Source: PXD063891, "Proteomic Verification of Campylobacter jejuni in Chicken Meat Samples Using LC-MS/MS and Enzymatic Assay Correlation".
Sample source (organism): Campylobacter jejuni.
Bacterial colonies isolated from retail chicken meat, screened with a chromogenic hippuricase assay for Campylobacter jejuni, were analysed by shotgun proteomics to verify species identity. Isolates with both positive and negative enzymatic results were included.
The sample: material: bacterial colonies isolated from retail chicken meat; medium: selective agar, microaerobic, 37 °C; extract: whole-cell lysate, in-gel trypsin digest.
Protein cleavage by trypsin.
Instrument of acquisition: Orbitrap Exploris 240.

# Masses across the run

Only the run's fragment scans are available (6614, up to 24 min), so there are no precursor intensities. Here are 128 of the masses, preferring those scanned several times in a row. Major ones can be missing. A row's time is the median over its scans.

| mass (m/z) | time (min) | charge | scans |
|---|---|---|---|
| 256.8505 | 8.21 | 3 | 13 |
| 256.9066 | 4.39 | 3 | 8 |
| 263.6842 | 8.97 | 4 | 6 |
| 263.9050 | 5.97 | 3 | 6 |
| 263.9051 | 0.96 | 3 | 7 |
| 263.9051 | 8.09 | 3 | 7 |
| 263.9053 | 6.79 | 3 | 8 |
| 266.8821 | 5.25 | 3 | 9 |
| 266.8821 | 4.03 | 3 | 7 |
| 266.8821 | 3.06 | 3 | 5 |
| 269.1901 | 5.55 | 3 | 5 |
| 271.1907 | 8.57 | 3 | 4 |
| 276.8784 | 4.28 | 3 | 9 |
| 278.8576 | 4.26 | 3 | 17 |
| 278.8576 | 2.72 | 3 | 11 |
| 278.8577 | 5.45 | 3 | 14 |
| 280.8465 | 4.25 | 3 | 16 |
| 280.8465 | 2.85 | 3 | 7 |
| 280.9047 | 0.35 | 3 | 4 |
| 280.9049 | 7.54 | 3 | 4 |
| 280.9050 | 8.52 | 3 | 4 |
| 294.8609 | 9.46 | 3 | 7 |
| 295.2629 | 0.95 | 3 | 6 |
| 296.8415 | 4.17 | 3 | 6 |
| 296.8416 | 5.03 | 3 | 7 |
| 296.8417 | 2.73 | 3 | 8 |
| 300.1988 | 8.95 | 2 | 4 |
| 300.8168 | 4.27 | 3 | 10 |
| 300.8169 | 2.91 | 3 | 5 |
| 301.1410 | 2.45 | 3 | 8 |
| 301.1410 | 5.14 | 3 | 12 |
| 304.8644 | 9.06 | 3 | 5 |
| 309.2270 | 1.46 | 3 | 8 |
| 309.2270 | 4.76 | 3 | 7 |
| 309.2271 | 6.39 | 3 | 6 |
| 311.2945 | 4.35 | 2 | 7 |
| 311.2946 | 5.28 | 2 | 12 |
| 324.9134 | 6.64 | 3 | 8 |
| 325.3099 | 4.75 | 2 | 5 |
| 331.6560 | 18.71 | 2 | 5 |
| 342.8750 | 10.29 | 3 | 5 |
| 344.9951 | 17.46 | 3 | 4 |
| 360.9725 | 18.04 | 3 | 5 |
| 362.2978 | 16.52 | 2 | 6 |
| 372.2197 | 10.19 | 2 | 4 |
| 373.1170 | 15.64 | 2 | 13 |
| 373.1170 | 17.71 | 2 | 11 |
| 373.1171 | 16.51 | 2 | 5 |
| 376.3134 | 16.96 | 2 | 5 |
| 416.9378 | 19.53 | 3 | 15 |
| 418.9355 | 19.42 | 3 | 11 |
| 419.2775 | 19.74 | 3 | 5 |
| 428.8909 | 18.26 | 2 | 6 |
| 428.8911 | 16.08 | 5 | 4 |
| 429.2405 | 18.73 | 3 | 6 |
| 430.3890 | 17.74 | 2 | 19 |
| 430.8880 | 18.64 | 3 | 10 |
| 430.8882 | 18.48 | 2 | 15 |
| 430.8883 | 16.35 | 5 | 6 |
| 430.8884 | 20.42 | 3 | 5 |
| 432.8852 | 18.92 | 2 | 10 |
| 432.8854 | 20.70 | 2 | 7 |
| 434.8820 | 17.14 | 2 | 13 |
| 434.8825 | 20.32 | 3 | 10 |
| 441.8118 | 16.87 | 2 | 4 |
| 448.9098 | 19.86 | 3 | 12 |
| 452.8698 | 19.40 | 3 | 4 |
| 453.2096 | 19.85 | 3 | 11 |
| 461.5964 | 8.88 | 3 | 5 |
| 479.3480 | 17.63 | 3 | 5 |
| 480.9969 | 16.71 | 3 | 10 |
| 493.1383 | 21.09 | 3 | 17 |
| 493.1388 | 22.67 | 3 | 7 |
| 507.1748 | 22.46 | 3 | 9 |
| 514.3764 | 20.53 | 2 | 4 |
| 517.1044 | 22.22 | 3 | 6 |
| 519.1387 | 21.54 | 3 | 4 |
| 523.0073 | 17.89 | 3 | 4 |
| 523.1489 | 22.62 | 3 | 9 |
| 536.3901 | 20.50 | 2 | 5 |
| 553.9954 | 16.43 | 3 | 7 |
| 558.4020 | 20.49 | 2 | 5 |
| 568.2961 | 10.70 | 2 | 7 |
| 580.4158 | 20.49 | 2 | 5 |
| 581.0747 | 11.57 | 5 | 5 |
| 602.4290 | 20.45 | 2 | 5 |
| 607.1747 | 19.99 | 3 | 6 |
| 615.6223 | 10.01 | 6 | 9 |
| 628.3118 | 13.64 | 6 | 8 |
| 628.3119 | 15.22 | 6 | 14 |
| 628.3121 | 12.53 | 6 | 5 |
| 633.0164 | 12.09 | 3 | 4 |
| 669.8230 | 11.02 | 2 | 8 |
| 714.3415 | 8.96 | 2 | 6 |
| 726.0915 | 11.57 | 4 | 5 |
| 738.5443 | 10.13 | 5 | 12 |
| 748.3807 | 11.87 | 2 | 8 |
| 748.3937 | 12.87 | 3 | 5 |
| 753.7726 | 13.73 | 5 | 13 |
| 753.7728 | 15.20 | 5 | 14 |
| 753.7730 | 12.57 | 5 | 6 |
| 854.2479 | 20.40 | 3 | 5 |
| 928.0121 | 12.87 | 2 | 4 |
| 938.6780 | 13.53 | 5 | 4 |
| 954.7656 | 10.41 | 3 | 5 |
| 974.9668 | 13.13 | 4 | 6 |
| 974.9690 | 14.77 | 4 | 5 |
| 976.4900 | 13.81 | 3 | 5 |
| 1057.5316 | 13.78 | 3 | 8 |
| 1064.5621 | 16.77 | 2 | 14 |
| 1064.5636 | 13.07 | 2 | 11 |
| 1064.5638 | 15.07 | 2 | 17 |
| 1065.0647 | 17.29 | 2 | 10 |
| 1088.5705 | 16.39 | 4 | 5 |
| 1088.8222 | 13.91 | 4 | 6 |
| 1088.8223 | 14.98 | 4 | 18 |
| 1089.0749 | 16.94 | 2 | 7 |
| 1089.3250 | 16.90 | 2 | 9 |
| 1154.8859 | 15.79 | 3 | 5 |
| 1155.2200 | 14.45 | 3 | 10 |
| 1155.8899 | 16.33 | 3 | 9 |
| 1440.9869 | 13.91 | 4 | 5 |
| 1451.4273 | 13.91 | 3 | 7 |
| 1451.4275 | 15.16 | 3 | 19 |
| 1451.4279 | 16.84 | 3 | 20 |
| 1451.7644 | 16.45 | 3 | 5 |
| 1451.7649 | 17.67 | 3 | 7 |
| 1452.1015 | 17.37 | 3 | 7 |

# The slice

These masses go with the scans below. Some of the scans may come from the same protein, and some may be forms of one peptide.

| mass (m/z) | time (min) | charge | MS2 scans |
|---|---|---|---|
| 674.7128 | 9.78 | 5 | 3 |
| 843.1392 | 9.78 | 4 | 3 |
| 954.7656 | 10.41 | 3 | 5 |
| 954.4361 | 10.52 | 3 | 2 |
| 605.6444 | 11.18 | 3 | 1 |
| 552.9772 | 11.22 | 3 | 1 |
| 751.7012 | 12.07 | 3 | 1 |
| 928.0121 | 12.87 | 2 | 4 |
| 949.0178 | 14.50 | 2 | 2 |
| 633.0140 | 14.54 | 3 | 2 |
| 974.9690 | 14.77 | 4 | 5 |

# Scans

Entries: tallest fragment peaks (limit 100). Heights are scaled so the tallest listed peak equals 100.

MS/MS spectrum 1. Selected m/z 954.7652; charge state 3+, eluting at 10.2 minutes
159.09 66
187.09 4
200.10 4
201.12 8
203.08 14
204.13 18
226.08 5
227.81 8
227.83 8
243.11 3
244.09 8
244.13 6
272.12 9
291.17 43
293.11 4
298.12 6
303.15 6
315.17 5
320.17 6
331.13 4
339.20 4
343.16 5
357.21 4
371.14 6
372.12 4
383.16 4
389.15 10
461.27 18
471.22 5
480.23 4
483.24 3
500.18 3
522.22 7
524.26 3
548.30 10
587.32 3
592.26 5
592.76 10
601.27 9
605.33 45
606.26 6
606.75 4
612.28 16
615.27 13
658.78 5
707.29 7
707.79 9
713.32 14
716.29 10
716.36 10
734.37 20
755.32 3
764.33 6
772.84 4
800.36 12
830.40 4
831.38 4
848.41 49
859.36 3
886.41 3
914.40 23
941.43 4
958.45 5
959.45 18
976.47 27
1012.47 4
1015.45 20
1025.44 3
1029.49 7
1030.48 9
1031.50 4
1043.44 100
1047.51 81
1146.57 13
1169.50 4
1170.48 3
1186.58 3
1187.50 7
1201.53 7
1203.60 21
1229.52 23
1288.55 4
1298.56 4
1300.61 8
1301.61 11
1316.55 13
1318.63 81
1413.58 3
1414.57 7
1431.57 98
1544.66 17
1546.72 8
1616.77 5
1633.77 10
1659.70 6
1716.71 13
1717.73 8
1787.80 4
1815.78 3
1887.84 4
Match: YRYETSNEWSDIN[Deamidated]GVAQNEGSGISGK - almost certain, 99%
Source protein: Major outer membrane protein (cmp, J9PEU1)
Ions assigned:
imm W 159.09
internal-AQ 200.10
internal-IS 201.12
y(2) 204.13
internal-NE-H2O 226.08
internal-QN 243.11
internal-NE 244.09
internal-N[Deamidated]GV 272.12
y(3) 291.17
internal-YE 293.11
b(2)-NH3 303.15
internal-GSGI 315.17
b(2) 320.17
internal-SNE 331.13
internal-N[Deamidated]GVA 343.16
internal-WSD-H2O 371.14
internal-WSD 389.15
y(5) 461.27
y(10)-NH3++ 480.23
b(3) 483.24
b(8)++ 522.22
y(11)++ 524.26
y(6) 548.30
y(7)-H2O 587.32
y(7) 605.33
b(9)-H2O++ 606.26
b(9)-NH3++ 606.75
b(4) 612.28
b(9)++ 615.27
b(10)++ 658.78
b(11)-H2O++ 707.29
b(11)-NH3++ 707.79
b(5) 713.32
b(11)++ 716.29
y(15)++ 716.36
y(8) 734.37
b(12)-NH3++ 764.33
b(12)++ 772.84
b(6) 800.36
y(9)-H2O 830.40
y(9)-NH3 831.38
y(9) 848.41
a(7) 886.41
b(7) 914.40
y(10)-H2O 958.45
y(10)-NH3 959.45
y(10) 976.47
a(8) 1015.45
b(8)-H2O 1025.44
y(11)-H2O 1029.49
y(11)-NH3 1030.48
b(8) 1043.44
y(11) 1047.51
y(12) 1146.57
y(13)-NH3 1186.58
a(9) 1201.53
y(13) 1203.60
b(9) 1229.52
a(10) 1288.55
b(10)-H2O 1298.56
y(14)-H2O 1300.61
y(14)-NH3 1301.61
b(10) 1316.55
y(14) 1318.63
b(11)-H2O 1413.58
b(11)-NH3 1414.57
b(11) 1431.57
b(12) 1544.66
y(16) 1546.72
y(17) 1633.77
b(13) 1659.70
b(14) 1716.71
a(15) 1787.80
b(15) 1815.78

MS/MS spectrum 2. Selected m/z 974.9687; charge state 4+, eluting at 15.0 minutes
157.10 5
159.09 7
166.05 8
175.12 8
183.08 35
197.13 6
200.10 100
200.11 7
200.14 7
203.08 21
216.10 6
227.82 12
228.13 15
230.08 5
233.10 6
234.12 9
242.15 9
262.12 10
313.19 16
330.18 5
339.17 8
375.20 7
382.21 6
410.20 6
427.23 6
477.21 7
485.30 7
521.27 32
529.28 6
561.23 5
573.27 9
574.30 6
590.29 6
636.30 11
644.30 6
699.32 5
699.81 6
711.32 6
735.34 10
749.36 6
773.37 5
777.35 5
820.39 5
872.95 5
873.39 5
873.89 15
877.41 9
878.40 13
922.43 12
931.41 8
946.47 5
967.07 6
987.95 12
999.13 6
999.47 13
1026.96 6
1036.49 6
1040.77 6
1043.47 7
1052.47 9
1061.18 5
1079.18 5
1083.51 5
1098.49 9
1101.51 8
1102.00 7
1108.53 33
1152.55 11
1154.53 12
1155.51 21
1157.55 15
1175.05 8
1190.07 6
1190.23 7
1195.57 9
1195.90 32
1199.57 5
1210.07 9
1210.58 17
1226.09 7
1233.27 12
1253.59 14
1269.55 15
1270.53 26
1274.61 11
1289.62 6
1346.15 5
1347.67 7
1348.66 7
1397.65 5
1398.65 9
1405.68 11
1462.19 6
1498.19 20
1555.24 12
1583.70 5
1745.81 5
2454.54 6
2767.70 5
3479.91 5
Match: AQLNFSGAIADNFKAFVQLDYNAKDGGYGANN[Deamidated]GSTTR - highly likely, 85%
Source protein: a variant or close relative of Major outer membrane protein (cmp, J9PEU1)
Ions assigned:
y(1) 175.12
b(2)-NH3 183.08
b(2) 200.10
internal-KA 200.14
internal-SGA 216.10
internal-LN 228.13
internal-DN 230.08
internal-NF-CO 234.12
internal-QL 242.15
internal-NF 262.12
b(3) 313.19
internal-LNF 375.20
b(4)-NH3 410.20
b(4) 427.23
y(5) 521.27
b(5) 574.30
y(6) 636.30
b(6)-NH3 644.30
y(14)++ 699.81
y(15)++ 735.34
y(17)++ 873.89
y(9) 878.40
y(18)++ 931.41
y(19)++ 987.95
y(28)+++ 999.13
y(28)+++ isotope 999.47
y(20)-NH3++ 1043.47
y(11) 1098.49
y(21)++ 1101.51
y(32)+++ 1108.53
y(12) 1155.51
y(33)+++ 1157.55
y(22)++ 1175.05
y(34)+++ 1195.57
y(34)+++ isotope 1195.90
y(23)++ 1210.58
y(35)+++ 1233.27
y(13) 1270.53
y(24)++ 1274.61
y(14) 1398.65
y(28)++ 1498.19
y(16) 1583.70

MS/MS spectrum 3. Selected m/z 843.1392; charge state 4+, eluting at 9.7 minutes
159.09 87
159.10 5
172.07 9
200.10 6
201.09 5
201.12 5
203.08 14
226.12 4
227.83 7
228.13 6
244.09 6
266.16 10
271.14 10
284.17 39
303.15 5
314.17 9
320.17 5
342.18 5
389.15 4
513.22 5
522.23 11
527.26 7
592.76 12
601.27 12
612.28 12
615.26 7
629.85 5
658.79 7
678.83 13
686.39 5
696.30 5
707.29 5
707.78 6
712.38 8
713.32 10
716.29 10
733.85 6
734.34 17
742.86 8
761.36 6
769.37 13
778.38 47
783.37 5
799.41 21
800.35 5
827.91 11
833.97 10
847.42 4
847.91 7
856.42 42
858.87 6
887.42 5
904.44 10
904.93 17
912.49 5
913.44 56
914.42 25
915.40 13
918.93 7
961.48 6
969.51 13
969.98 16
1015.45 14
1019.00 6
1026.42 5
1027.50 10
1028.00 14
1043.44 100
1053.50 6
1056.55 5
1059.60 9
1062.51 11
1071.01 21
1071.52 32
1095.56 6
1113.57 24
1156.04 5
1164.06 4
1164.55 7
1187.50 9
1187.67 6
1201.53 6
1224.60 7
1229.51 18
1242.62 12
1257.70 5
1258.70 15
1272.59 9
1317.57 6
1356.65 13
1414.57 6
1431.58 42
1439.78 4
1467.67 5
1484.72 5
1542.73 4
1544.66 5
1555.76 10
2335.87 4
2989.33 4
Relative to scan 1, the neutral mass is about 507.25 Da heavier. Shared peaks include that scan's b(8), b(8)++, b(9), b(9)++, b(10)++, b(11), b(11)++ and b(12). Moved by the same mass, divided by the ion's charge: that scan's y(15)++ to 969.98 (y(19)++ here).
Match: YRYETSNEWSDINGVAQNEGSGISGKQDHK - almost certain, 99%
Source protein: Major outer membrane protein (cmp, J9PEU1)
Ions assigned:
imm W 159.09
internal-NG 172.07
y(3)++ 200.10
internal-IS 201.12
internal-IN 228.13
internal-NE 244.09
y(2)-H2O 266.16
internal-NGV 271.14
y(2) 284.17
b(2)-NH3 303.15
b(2) 320.17
internal-NGVA 342.18
internal-WSD 389.15
b(8)-H2O++ 513.22
b(8)++ 522.23
y(4) 527.26
b(4) 612.28
b(9)++ 615.26
b(10)++ 658.79
y(13)++ 678.83
b(5)-NH3 696.30
b(11)-H2O++ 707.29
b(11)-NH3++ 707.78
y(6) 712.38
b(5) 713.32
b(11)++ 716.29
y(14)-H2O++ 733.85
y(14)-NH3++ 734.34
y(14)++ 742.86
y(15)-H2O++ 769.37
y(15)++ 778.38
y(7) 799.41
b(6) 800.35
y(16)++ 827.91
y(17)-H2O++ 847.42
y(17)-NH3++ 847.91
y(17)++ 856.42
y(18)-H2O++ 904.44
y(18)-NH3++ 904.93
y(8) 912.49
y(18)++ 913.44
y(19)-NH3++ 961.48
y(9) 969.51
y(19)++ 969.98
a(8) 1015.45
y(20)-NH3++ 1019.00
b(8)-NH3 1026.42
y(20)++ 1027.50
y(20)++ isotope 1028.00
b(8) 1043.44
y(10) 1056.55
y(21)-NH3++ 1062.51
y(21)++ 1071.01
y(21)++ isotope 1071.52
y(11)-H2O 1095.56
y(11) 1113.57
y(22)++ 1164.06
y(22)++ isotope 1164.55
a(9) 1201.53
y(12)-H2O 1224.60
b(9) 1229.51
y(12) 1242.62
y(13) 1356.65
b(11)-NH3 1414.57
b(11) 1431.58
y(14)-NH3 1467.67
y(14) 1484.72
b(12) 1544.66
y(15) 1555.76

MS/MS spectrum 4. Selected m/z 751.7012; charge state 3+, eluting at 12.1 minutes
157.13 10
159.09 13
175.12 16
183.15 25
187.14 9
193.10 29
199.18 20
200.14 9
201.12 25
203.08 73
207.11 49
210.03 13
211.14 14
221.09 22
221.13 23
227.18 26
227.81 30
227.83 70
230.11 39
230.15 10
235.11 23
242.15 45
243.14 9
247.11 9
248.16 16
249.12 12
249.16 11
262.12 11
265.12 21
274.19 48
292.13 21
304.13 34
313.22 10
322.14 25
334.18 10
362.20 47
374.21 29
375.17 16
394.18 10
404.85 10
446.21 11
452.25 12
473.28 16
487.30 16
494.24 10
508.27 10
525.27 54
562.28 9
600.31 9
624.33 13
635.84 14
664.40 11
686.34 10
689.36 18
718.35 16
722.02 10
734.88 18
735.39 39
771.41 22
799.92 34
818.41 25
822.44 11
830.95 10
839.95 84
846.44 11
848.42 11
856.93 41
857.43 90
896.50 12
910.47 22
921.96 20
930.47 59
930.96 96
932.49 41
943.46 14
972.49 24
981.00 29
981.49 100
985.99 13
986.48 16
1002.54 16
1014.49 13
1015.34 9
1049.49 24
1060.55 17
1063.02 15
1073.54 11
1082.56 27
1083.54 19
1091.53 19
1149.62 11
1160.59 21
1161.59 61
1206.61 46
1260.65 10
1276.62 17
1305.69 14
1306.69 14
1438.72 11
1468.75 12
Match: AGYTFN[Deamidated]ETVRVGADFVYGGTK - highly likely, 90%; else AGYTFNETVRVGADFVYGGTK as its M+1 isotope - less likely, 5%
The extra dalton could be deamidation or an isotope peak.
Source protein: a variant or close relative of Major outer membrane protein (cmp, J9PEU1)
Ions assigned for the first candidate:
y(2)-H2O 230.15
y(2) 248.16
b(3) 292.13
internal-GYT-H2O 304.13
internal-GYT 322.14
y(4) 362.20
b(4)-H2O 375.17
y(5) 525.27
y(6) 624.33
y(14)++ 735.39
y(7) 771.41
y(15)++ 799.92
y(16)-H2O++ 848.42
y(16)++ 857.43
y(17)-H2O++ 921.96
y(17)++ 930.96
y(18)-H2O++ 972.49
y(18)++ 981.49
y(10) 1014.49
y(19)++ 1063.02
y(20)++ 1091.53

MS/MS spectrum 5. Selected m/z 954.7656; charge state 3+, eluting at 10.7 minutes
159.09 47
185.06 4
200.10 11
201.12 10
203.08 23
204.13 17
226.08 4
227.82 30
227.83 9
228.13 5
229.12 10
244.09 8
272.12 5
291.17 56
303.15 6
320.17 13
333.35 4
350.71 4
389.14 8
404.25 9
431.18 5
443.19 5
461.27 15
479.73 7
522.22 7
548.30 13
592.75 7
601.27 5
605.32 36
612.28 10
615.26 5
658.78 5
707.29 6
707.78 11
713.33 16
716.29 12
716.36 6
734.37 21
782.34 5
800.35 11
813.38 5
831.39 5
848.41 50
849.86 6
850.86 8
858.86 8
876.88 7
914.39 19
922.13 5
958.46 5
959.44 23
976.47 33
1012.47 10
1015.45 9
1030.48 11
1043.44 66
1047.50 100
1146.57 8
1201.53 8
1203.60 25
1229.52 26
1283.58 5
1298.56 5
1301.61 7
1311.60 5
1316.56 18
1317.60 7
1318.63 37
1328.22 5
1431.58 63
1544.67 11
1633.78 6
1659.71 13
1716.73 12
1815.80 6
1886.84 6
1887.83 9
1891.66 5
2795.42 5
Same precursor as scan 1 and at about the same time. Recurring here: that scan's y(9), y(10), y(11), y(12), y(13), y(14), y(15)++ and y(17).
Match: YRYETSNEWSDIN[Deamidated]GVAQNEGSGISGK - almost certain, 99%
Source protein: Major outer membrane protein (cmp, J9PEU1)
Ions assigned:
imm W 159.09
internal-AQ 200.10
internal-IS 201.12
y(2) 204.13
internal-NE-H2O 226.08
internal-GVA 228.13
internal-DI 229.12
internal-NE 244.09
internal-N[Deamidated]GV 272.12
y(3) 291.17
b(2)-NH3 303.15
b(2) 320.17
internal-WSD 389.14
y(4) 404.25
internal-SDIN[Deamidated] 431.18
internal-AQNE 443.19
y(5) 461.27
y(10)-H2O++ 479.73
b(8)++ 522.22
y(6) 548.30
y(7) 605.32
b(4) 612.28
b(9)++ 615.26
b(10)++ 658.78
b(11)-H2O++ 707.29
b(11)-NH3++ 707.78
b(5) 713.33
b(11)++ 716.29
y(15)++ 716.36
y(8) 734.37
b(6)-H2O 782.34
b(6) 800.35
y(9)-NH3 831.39
y(9) 848.41
b(14)-H2O++ 849.86
b(14)++ 858.86
b(7) 914.39
y(10)-H2O 958.46
y(10)-NH3 959.44
y(10) 976.47
a(8) 1015.45
y(11)-NH3 1030.48
b(8) 1043.44
y(11) 1047.50
y(12) 1146.57
a(9) 1201.53
y(13) 1203.60
b(9) 1229.52
b(10)-H2O 1298.56
y(14)-NH3 1301.61
b(10) 1316.56
y(14) 1318.63
b(11) 1431.58
b(12) 1544.67
y(17) 1633.78
b(13) 1659.71
b(14) 1716.73
b(15) 1815.80
b(16) 1886.84
b(16) isotope 1887.83

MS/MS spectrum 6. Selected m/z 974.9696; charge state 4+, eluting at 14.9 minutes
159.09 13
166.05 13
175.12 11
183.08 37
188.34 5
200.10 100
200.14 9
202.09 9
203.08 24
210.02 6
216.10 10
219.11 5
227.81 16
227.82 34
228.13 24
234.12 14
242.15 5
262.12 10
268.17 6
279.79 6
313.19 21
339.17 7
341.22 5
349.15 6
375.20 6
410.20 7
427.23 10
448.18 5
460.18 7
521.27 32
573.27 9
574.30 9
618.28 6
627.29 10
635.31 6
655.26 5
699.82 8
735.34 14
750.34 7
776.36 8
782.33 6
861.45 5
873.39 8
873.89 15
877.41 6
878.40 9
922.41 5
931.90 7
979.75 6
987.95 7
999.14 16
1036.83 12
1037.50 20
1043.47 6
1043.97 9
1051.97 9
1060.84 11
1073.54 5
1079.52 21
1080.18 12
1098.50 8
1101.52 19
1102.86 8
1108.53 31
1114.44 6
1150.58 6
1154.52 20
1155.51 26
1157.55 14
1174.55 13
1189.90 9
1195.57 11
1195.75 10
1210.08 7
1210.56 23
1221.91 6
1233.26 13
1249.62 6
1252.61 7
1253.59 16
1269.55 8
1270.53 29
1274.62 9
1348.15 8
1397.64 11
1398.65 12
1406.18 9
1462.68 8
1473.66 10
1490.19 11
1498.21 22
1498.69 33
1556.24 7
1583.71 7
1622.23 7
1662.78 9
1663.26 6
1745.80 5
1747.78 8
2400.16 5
Same precursor as scan 2 and at about the same time. A modification may sit on another residue here, which would move the fragments between the two sites. The peaks in common include that scan's y(23)++, y(24)++, y(28)++, y(28)+++, y(32)+++, y(33)+++, y(34)+++ and y(35)+++.
Match: AQLNFSGAIADNFKAFVQLDYNAKDGGYGAN[Deamidated]NGSTTR - more likely than not, 80%; else AQLNFSGAIADNFKAFVQLDYNAKDGGYGANN[Deamidated]GSTTR - less likely, 15%
Too few site-determining ions to place the modification firmly.
Source protein: a variant or close relative of Major outer membrane protein (cmp, J9PEU1)
Ions assigned for the first candidate:
y(1) 175.12
b(2)-NH3 183.08
b(2) 200.10
internal-KA 200.14
internal-SGA 216.10
internal-AF 219.11
internal-LN 228.13
internal-NF-CO 234.12
internal-QL 242.15
internal-NF 262.12
b(3) 313.19
internal-VQL 341.22
internal-LNF 375.20
b(4)-NH3 410.20
b(4) 427.23
internal-ADNF 448.18
y(5) 521.27
b(5) 574.30
y(6)-NH3 618.28
y(6) 635.31
y(14)++ 699.82
y(15)++ 735.34
y(7) 750.34
y(17)++ 873.89
y(9) 878.40
y(18)-H2O++ 922.41
y(19)++ 987.95
y(28)+++ 999.14
y(29)+++ 1036.83
y(20)-NH3++ 1043.47
y(20)-NH3++ isotope 1043.97
y(20)++ 1051.97
y(31)+++ 1079.52
y(11) 1098.50
y(21)++ 1101.52
y(32)+++ 1108.53
y(12) 1155.51
y(33)+++ 1157.55
y(34)+++ 1195.57
y(23)++ 1210.56
y(35)+++ 1233.26
y(13) 1270.53
y(24)++ 1274.62
y(25)++ 1348.15
y(14) 1398.65
y(27)++ 1462.68
y(28)++ 1498.21
y(16) 1583.71

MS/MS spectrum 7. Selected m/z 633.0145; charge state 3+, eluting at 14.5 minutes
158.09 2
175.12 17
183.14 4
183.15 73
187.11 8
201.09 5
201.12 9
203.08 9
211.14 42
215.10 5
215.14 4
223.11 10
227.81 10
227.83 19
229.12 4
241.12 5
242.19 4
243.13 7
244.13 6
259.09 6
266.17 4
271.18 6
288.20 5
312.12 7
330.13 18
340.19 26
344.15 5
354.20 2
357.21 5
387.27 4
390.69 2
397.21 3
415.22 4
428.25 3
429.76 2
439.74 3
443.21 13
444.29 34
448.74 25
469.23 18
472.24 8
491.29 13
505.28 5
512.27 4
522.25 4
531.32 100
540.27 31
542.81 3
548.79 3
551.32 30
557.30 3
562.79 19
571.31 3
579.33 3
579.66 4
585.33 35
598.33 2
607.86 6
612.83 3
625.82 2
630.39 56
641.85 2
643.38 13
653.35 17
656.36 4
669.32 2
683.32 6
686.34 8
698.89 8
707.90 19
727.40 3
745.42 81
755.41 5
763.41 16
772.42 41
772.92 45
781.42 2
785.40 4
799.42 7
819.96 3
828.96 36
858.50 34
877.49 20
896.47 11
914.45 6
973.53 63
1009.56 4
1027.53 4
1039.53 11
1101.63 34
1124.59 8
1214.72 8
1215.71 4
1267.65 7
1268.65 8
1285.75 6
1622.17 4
Match: [Acetyl]-TPLEEAIKDIDVSGVLR - more likely than not, 70%; else [Acetyl]-TPIEEAIKDIDVSGVLR - less likely, 30%
I/L variants: identical fragment masses.
Source protein: Major outer membrane protein (cmp, J9PEU1)
Ions assigned for the first candidate:
y(1)-NH3 158.09
y(1) 175.12
internal-PL-CO 183.15
internal-VS 187.11
internal-EA 201.09
internal-DI-CO 201.12
internal-PL 211.14
internal-DV 215.10
internal-LE-CO 215.14
b(2)-H2O 223.11
internal-DI 229.12
b(2) 241.12
internal-IK 242.19
internal-LE 243.13
internal-KD 244.13
internal-EE 259.09
y(5)++ 266.17
y(2)-NH3 271.18
y(2) 288.20
internal-EEA-H2O 312.12
internal-EEA 330.13
internal-PLE 340.19
internal-DID 344.15
b(3) 354.20
internal-IKD 357.21
y(3) 387.27
internal-IDVS 415.22
internal-AIKD 428.25
y(8)++ 429.76
internal-LEEA 443.21
y(4) 444.29
internal-PLEE 469.23
internal-KDID 472.24
y(5) 531.32
internal-PLEEA 540.27
y(10)-NH3++ 542.81
y(10)++ 551.32
y(16)+++ 585.33
y(11)++ 607.86
b(11)-NH3++ 625.82
y(6) 630.39
y(12)++ 643.38
internal-PLEEAI 653.35
b(6) 683.32
y(13)-H2O++ 698.89
y(13)++ 707.90
y(7)-H2O 727.40
y(7) 745.42
y(14)-H2O++ 763.41
y(14)++ 772.42
y(14)++ isotope 772.92
y(15)-H2O++ 819.96
y(15)++ 828.96
y(8) 858.50
y(16)++ 877.49
y(9) 973.53
b(9) 1039.53
y(10) 1101.63
y(11) 1214.72
b(11) 1267.65
b(11) isotope 1268.65
y(12) 1285.75

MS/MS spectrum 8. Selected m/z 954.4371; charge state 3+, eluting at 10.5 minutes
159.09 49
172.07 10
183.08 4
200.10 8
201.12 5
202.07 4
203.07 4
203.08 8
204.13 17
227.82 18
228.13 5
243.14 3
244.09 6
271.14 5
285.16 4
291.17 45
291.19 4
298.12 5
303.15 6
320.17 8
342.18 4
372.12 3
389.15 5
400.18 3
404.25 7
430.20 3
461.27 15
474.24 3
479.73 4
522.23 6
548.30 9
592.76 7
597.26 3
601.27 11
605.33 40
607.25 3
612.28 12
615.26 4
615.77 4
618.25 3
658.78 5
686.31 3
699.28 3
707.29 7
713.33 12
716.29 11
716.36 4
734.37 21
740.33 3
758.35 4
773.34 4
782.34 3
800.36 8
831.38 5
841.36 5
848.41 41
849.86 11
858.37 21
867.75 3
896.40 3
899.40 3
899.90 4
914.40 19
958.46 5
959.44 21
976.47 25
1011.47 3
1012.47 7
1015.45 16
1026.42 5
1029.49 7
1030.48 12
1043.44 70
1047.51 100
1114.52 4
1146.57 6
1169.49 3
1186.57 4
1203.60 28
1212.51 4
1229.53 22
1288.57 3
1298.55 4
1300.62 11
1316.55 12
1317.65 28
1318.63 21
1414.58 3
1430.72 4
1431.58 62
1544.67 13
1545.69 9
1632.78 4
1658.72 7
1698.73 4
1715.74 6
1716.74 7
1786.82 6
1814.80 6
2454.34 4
Compared with scan 1, the neutral mass is about 0.98 Da lighter. Recurring here: that scan's y(6), y(7), y(8), y(9), y(10), y(11), y(12) and y(13). Shifted by that mass: that scan's b(13) to 1658.72, b(14) to 1715.74, b(15) to 1814.80, y(14) to 1317.65, y(17) to 1632.78.
Match: YRYETSNEWSDINGVAQNEGSGISGK - almost certain, 99%
Source protein: Major outer membrane protein (cmp, J9PEU1)
Ions assigned:
imm W 159.09
internal-NG 172.07
internal-AQ 200.10
internal-IS 201.12
internal-SD 203.07
y(2) 204.13
internal-IN 228.13
internal-NE 244.09
internal-NGV 271.14
internal-ING 285.16
y(3) 291.17
b(2)-NH3 303.15
b(2) 320.17
internal-NGVA 342.18
internal-WSD 389.15
internal-DING 400.18
y(4) 404.25
internal-SDIN 430.20
y(5) 461.27
y(10)-H2O++ 479.73
b(8)++ 522.23
y(6) 548.30
y(7) 605.33
b(4) 612.28
b(9)++ 615.26
b(9)++ isotope 615.77
b(10)++ 658.78
b(11)-H2O++ 707.29
b(5) 713.33
b(11)++ 716.29
y(8)-H2O 716.36
y(8) 734.37
b(6)-H2O 782.34
b(6) 800.36
y(9)-NH3 831.38
y(9) 848.41
b(14)-NH3++ 849.86
b(14)++ 858.37
b(15)-NH3++ 899.40
b(15)-NH3++ isotope 899.90
b(7) 914.40
y(10)-H2O 958.46
y(10)-NH3 959.44
y(10) 976.47
a(8) 1015.45
b(8)-NH3 1026.42
y(11)-H2O 1029.49
y(11)-NH3 1030.48
b(8) 1043.44
y(11) 1047.51
y(12) 1146.57
y(13)-NH3 1186.57
y(13) 1203.60
b(9) 1229.53
b(10)-H2O 1298.55
y(14)-NH3 1300.62
b(10) 1316.55
y(14) 1317.65
y(15) 1430.72
b(11) 1431.58
b(12) 1544.67
y(17) 1632.78
b(13) 1658.72
b(14) 1715.74
b(14) isotope 1716.74
b(15) 1814.80

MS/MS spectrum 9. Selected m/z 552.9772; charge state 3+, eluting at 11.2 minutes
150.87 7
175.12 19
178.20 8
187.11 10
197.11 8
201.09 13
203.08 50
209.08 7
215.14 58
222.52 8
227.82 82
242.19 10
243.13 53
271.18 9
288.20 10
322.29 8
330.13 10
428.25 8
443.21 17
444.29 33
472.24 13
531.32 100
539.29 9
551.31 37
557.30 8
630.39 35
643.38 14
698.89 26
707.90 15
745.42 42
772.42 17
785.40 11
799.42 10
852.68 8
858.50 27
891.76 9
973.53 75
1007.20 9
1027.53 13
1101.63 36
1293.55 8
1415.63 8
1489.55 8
Match: LEEAIKDIDVSGVLR - highly likely, 95%
Source protein: Major outer membrane protein (cmp, J9PEU1)
Ions assigned:
y(1) 175.12
internal-VS 187.11
internal-EA 201.09
a(2) 215.14
internal-IK 242.19
b(2) 243.13
y(2)-NH3 271.18
y(2) 288.20
internal-EEA 330.13
internal-AIKD 428.25
b(4) 443.21
y(4) 444.29
internal-KDID 472.24
y(5) 531.32
y(10)++ 551.31
y(6) 630.39
y(12)++ 643.38
y(13)-H2O++ 698.89
y(13)++ 707.90
y(7) 745.42
y(14)++ 772.42
b(7) 799.42
y(8) 858.50
y(9) 973.53
b(9) 1027.53
y(10) 1101.63

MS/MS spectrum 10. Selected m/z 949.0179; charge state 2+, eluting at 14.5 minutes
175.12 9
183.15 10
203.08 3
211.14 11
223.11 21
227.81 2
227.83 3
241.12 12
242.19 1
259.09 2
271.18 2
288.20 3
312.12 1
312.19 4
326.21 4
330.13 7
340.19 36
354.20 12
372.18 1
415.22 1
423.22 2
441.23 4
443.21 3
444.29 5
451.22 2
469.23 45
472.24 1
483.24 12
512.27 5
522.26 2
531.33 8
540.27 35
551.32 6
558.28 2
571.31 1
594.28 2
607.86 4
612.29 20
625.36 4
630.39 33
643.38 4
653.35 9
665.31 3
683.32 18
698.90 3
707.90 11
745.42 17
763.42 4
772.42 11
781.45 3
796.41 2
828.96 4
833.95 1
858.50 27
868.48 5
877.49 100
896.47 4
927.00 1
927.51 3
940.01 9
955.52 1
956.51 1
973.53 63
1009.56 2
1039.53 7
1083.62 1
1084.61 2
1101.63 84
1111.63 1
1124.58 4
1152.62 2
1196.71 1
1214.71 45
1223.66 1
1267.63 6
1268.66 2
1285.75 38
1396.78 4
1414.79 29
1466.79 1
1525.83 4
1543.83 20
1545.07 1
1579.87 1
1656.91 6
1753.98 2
Compared with scan 9, the neutral mass is about 240.11 Da heavier. The peaks in common include scan 9's y(7), y(8), y(9), y(10), y(10)++, y(12)++, y(13)++ and y(14)++. Shifted by that mass: scan 9's b(2) to 483.24 (b(4) here), b(4) to 683.32 (b(6) here), b(7) to 1039.53 (b(9) here), b(9) to 1267.63 (b(11) here).
Match: [Acetyl]-TPLEEAIKDIDVSGVLR - more likely than not, 70%; else [Acetyl]-TPIEEAIKDIDVSGVLR - less likely, 30%
I/L variants: identical fragment masses.
Source protein: Major outer membrane protein (cmp, J9PEU1)
Ions assigned for the first candidate:
y(1) 175.12
internal-PL-CO 183.15
internal-PL 211.14
b(2)-H2O 223.11
b(2) 241.12
internal-IK 242.19
internal-EE 259.09
y(2)-NH3 271.18
y(2) 288.20
internal-EEA-H2O 312.12
a(3) 326.21
internal-EEA 330.13
internal-PLE 340.19
b(3) 354.20
internal-LEE 372.18
internal-IDVS 415.22
internal-LEEA 443.21
y(4) 444.29
internal-PLEE 469.23
internal-KDID 472.24
b(4) 483.24
y(5) 531.33
internal-PLEEA 540.27
y(10)++ 551.32
b(5)-H2O 594.28
y(11)++ 607.86
b(5) 612.29
y(6) 630.39
y(12)++ 643.38
internal-PLEEAI 653.35
b(6)-H2O 665.31
b(6) 683.32
y(13)-H2O++ 698.90
y(13)++ 707.90
y(7) 745.42
y(14)-H2O++ 763.42
y(14)++ 772.42
b(7) 796.41
y(15)++ 828.96
y(8) 858.50
y(16)-H2O++ 868.48
y(16)++ 877.49
p-H2O++ 940.01
y(9)-H2O 955.52
y(9)-NH3 956.51
y(9) 973.53
b(9) 1039.53
y(10)-H2O 1083.62
y(10)-NH3 1084.61
y(10) 1101.63
b(10) 1152.62
y(11)-H2O 1196.71
y(11) 1214.71
b(11) 1267.63
y(12) 1285.75
y(13)-H2O 1396.78
y(13) 1414.79
y(14)-H2O 1525.83
y(14) 1543.83
y(15) 1656.91

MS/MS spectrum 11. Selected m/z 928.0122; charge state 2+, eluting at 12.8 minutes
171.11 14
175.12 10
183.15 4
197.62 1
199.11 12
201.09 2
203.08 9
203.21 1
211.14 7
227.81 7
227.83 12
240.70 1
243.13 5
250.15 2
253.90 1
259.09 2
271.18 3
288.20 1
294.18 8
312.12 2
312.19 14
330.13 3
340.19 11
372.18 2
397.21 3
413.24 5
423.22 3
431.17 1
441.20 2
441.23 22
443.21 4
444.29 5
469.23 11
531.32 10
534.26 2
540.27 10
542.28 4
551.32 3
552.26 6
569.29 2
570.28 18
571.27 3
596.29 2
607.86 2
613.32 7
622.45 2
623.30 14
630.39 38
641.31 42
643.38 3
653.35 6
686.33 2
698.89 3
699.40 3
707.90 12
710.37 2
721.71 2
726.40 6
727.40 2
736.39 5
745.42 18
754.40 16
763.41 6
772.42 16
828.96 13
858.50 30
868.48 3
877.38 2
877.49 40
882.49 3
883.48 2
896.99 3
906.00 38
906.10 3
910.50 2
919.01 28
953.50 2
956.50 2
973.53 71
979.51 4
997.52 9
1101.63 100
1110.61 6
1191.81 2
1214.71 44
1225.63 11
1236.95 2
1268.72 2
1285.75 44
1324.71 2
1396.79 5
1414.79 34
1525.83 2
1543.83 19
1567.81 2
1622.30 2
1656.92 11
Against scan 9, this peptide measures about 198.10 Da heavier. Recurring here: that scan's y(7), y(8), y(9), y(10), y(10)++, y(12)++, y(13)++ and y(14)++. Moved by the same mass: that scan's b(2) to 441.23 (b(4) here), b(4) to 641.31 (b(6) here), b(7) to 997.52 (b(9) here), b(9) to 1225.63 (b(11) here).
Match: TPLEEAIKDIDVSGVLR - more likely than not, 70%; else TPIEEAIKDIDVSGVLR - less likely, 30%
I/L variants: identical fragment masses.
Source protein: Major outer membrane protein (cmp, J9PEU1)
Ions assigned for the first candidate:
a(2) 171.11
y(1) 175.12
internal-PL-CO 183.15
b(2) 199.11
internal-EA 201.09
internal-PL 211.14
internal-LE 243.13
internal-EE 259.09
y(2)-NH3 271.18
y(2) 288.20
b(3)-H2O 294.18
internal-EEA-H2O 312.12
b(3) 312.19
internal-EEA 330.13
internal-PLE 340.19
internal-LEE 372.18
a(4) 413.24
b(4)-H2O 423.22
b(4) 441.23
internal-LEEA 443.21
y(4) 444.29
internal-PLEE 469.23
y(5) 531.32
internal-PLEEA 540.27
a(5) 542.28
y(10)++ 551.32
b(5)-H2O 552.26
b(5) 570.28
y(11)++ 607.86
b(11)++ 613.32
b(6)-H2O 623.30
y(6) 630.39
b(6) 641.31
y(12)++ 643.38
internal-PLEEAI 653.35
y(13)-H2O++ 698.89
y(13)-H2O++ isotope 699.40
y(13)++ 707.90
a(7) 726.40
b(7)-H2O 736.39
y(7) 745.42
b(7) 754.40
y(14)-H2O++ 763.41
y(14)++ 772.42
y(15)++ 828.96
y(8) 858.50
y(16)-H2O++ 868.48
y(16)++ 877.49
b(8) 882.49
p-H2O++ 919.01
y(9)-NH3 956.50
y(9) 973.53
b(9)-H2O 979.51
b(9) 997.52
y(10) 1101.63
b(10) 1110.61
y(11) 1214.71
b(11) 1225.63
y(12)-NH3 1268.72
y(12) 1285.75
b(12) 1324.71
y(13)-H2O 1396.79
y(13) 1414.79
y(14)-H2O 1525.83
y(14) 1543.83
b(15) 1567.81
y(15) 1656.92

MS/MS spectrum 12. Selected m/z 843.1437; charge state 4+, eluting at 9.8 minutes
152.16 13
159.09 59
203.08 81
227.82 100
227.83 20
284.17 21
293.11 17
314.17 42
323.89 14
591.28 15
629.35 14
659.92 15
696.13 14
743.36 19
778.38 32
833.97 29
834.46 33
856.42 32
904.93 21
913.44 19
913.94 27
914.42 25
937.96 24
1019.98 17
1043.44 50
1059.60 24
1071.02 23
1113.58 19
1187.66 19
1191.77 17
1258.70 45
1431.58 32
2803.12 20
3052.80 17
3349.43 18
Same precursor as scan 3 and at about the same time. The peaks in common include that scan's b(8), b(11), y(2), y(11), y(15)++, y(17)++, y(18)++ and y(21)++.
Match: YRYETSNEWSDINGVAQNEGSGISGKQDHK - highly likely, 90%
Source protein: Major outer membrane protein (cmp, J9PEU1)
Ions assigned:
imm W 159.09
y(2) 284.17
y(15)++ 778.38
y(17)++ 856.42
y(18)-NH3++ 904.93
y(18)++ 913.44
y(18)++ isotope 913.94
b(8) 1043.44
y(21)++ 1071.02
y(11) 1113.58
b(11) 1431.58

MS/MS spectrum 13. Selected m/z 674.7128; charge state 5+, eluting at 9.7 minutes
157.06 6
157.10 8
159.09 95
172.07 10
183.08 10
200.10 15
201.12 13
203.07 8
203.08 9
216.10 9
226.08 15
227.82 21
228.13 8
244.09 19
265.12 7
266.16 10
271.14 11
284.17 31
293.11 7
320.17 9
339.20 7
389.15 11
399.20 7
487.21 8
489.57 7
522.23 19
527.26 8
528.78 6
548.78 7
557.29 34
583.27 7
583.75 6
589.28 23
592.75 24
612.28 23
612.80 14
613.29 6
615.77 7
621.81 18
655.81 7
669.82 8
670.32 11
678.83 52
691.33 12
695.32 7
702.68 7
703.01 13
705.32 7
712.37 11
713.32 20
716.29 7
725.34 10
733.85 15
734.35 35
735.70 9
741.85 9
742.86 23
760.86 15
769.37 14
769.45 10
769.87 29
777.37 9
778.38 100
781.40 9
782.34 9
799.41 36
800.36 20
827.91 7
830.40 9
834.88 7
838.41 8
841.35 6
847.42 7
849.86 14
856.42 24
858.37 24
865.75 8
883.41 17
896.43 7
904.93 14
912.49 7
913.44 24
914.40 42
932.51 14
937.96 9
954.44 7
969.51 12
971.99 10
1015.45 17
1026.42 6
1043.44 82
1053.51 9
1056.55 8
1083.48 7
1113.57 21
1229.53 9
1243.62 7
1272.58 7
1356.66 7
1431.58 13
The same neutral mass as scan 3, at another charge and at about the same time. Recurring here: that scan's y(11), y(13), y(13)++, y(14)++, y(15)++, y(16)++, y(17)++ and y(18)++.
Match: YRYETSNEWSDINGVAQNEGSGISGKQDHK - almost certain, 99%
Source protein: Major outer membrane protein (cmp, J9PEU1)
Ions assigned:
internal-GV 157.10
imm W 159.09
internal-NG 172.07
y(3)++ 200.10
internal-IS 201.12
internal-SD 203.07
internal-NE-CO 216.10
internal-NE-H2O 226.08
internal-IN 228.13
internal-NE 244.09
internal-YE-CO 265.12
y(2)-H2O 266.16
internal-NGV 271.14
y(2) 284.17
internal-YE 293.11
b(2) 320.17
internal-WSD 389.15
y(3) 399.20
b(8)++ 522.23
y(4) 527.26
y(10)++ 528.78
y(11)++ 557.29
b(4) 612.28
y(12)-H2O++ 612.80
y(12)-NH3++ 613.29
y(12)++ 621.81
y(13)-H2O++ 669.82
y(13)-NH3++ 670.32
y(13)++ 678.83
b(5)-H2O 695.32
y(6) 712.37
b(5) 713.32
b(11)++ 716.29
y(14)-H2O++ 733.85
y(14)-NH3++ 734.35
y(14)++ 742.86
y(15)-H2O++ 769.37
y(15)-NH3++ 769.87
y(15)++ 778.38
y(7)-H2O 781.40
b(6)-H2O 782.34
y(7) 799.41
b(6) 800.36
y(16)++ 827.91
y(17)-H2O++ 847.42
b(14)-NH3++ 849.86
y(17)++ 856.42
b(14)++ 858.37
y(18)-NH3++ 904.93
y(8) 912.49
y(18)++ 913.44
b(7) 914.40
y(9) 969.51
a(8) 1015.45
b(8)-NH3 1026.42
b(8) 1043.44
y(10) 1056.55
y(11) 1113.57
b(9) 1229.53
y(13) 1356.66
b(11) 1431.58

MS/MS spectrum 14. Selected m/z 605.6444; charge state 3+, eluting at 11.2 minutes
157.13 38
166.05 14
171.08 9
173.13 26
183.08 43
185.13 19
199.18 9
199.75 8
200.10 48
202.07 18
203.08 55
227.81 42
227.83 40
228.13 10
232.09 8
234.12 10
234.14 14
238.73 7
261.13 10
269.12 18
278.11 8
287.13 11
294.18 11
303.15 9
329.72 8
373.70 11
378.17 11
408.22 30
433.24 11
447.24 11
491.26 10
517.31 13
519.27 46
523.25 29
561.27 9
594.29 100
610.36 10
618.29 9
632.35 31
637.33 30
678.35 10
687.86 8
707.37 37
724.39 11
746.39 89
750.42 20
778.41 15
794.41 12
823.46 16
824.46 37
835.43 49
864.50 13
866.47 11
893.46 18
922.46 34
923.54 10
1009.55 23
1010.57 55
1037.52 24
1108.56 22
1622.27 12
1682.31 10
Match: YRAQLNFSGAIADNFK - about even, 50%; else YRAQINFSGAIADNFK - about even, 50%
I/L variants: identical fragment masses.
Source protein: Major outer membrane protein (cmp, J9PEU1)
Ions assigned for the first candidate:
internal-AI-CO 157.13
internal-AI 185.13
internal-AQ 200.10
internal-LN 228.13
y(2) 294.18
b(2)-NH3 303.15
b(6)++ 373.70
y(3) 408.22
b(7)++ 447.24
b(4) 519.27
y(4) 523.25
y(5) 594.29
b(5) 632.35
y(6) 707.37
b(6) 746.39
y(7) 778.41
y(8) 835.43
b(7) 893.46
y(9) 922.46
b(9) 1037.52
b(10) 1108.56

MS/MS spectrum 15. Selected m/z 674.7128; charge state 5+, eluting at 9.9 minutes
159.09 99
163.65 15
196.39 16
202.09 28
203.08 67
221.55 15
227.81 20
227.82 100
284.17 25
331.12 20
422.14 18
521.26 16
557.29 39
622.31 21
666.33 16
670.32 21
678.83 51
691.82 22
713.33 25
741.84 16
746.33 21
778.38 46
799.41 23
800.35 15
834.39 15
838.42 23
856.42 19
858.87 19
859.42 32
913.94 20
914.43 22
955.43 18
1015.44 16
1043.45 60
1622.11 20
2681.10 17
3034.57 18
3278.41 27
Same precursor as scan 13 and at about the same time. Recurring here: that scan's b(6), b(8), y(2), y(7), y(11)++, y(13)++, y(15)++ and y(17)++.
Match: YRYETSNEWSDINGVAQNEGSGISGKQDHK - highly likely, 90%
Source protein: Major outer membrane protein (cmp, J9PEU1)
Ions assigned:
imm W 159.09
y(2) 284.17
internal-SNE 331.12
y(11)++ 557.29
y(13)-NH3++ 670.32
y(13)++ 678.83
b(5) 713.33
y(15)++ 778.38
y(7) 799.41
b(6) 800.35
y(17)++ 856.42
a(8) 1015.44
b(8) 1043.45

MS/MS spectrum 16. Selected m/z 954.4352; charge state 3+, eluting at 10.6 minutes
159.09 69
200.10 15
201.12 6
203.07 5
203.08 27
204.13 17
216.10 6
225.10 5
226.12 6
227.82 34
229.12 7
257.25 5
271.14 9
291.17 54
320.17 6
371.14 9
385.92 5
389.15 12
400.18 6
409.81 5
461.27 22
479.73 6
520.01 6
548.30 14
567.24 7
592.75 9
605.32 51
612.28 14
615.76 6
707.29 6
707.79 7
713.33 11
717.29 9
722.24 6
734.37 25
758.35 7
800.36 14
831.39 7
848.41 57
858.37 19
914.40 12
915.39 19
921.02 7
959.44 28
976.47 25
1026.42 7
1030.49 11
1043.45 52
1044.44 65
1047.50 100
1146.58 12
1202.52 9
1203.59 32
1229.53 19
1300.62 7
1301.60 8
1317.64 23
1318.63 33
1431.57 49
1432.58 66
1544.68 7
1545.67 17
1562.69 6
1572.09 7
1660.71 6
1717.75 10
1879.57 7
The same precursor as scan 8 and at about the same time. The peaks in common include scan 8's y(7), y(8), y(9), y(10), y(11), y(12), y(13) and y(14).
Match: YRYETSNEWSDINGVAQNEGSGISGK - almost certain, 99%
Source protein: Major outer membrane protein (cmp, J9PEU1)
Ions assigned:
imm W 159.09
internal-AQ 200.10
internal-IS 201.12
y(2) 204.13
internal-DI 229.12
internal-NGV 271.14
y(3) 291.17
b(2) 320.17
internal-WSD-H2O 371.14
internal-WSD 389.15
internal-DING 400.18
y(5) 461.27
y(10)-H2O++ 479.73
y(6) 548.30
y(7) 605.32
b(4) 612.28
b(11)-H2O++ 707.29
b(11)-NH3++ 707.79
b(5) 713.33
y(8) 734.37
b(6) 800.36
y(9)-NH3 831.39
y(9) 848.41
b(14)++ 858.37
b(7) 914.40
y(10)-NH3 959.44
y(10) 976.47
b(8)-NH3 1026.42
b(8) 1043.45
y(11) 1047.50
y(12) 1146.58
y(13) 1203.59
b(9) 1229.53
y(14)-NH3 1300.62
y(14) 1317.64
b(11) 1431.57
b(11) isotope 1432.58

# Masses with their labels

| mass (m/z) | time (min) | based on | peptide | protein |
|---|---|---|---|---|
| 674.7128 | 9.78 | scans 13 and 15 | YRYETSNEWSDINGVAQNEGSGISGKQDHK | cmp |
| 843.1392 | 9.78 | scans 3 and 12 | YRYETSNEWSDINGVAQNEGSGISGKQDHK | cmp |
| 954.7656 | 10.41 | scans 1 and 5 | YRYETSNEWSDIN[Deamidated]GVAQNEGSGISGK | cmp |
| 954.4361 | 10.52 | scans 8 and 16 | YRYETSNEWSDINGVAQNEGSGISGK | cmp |
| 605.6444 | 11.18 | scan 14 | YRAQLNFSGAIADNFK (I or L uncertain) | cmp |
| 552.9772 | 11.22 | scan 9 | LEEAIKDIDVSGVLR | cmp |
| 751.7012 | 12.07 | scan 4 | AGYTFN[Deamidated]ETVRVGADFVYGGTK | a variant or close relative of cmp |
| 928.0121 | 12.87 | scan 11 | TPLEEAIKDIDVSGVLR (I or L uncertain) | cmp |
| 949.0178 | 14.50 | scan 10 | [Acetyl]-TPLEEAIKDIDVSGVLR (I or L uncertain) | cmp |
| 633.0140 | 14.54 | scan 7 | [Acetyl]-TPLEEAIKDIDVSGVLR (I or L uncertain) | cmp |
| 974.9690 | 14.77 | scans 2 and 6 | AQLNFSGAIADNFKAFVQLDYNAKDGGYGANN[Deamidated]GSTTR | a variant or close relative of cmp |

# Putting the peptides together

- Scans 1, 2, 3, 4, 5, 6, 7, 8, 9, 10, 11, 12, 13, 14, 15 and 16: 7 peptides of Major outer membrane protein (cmp, J9PEU1) or of its close relatives.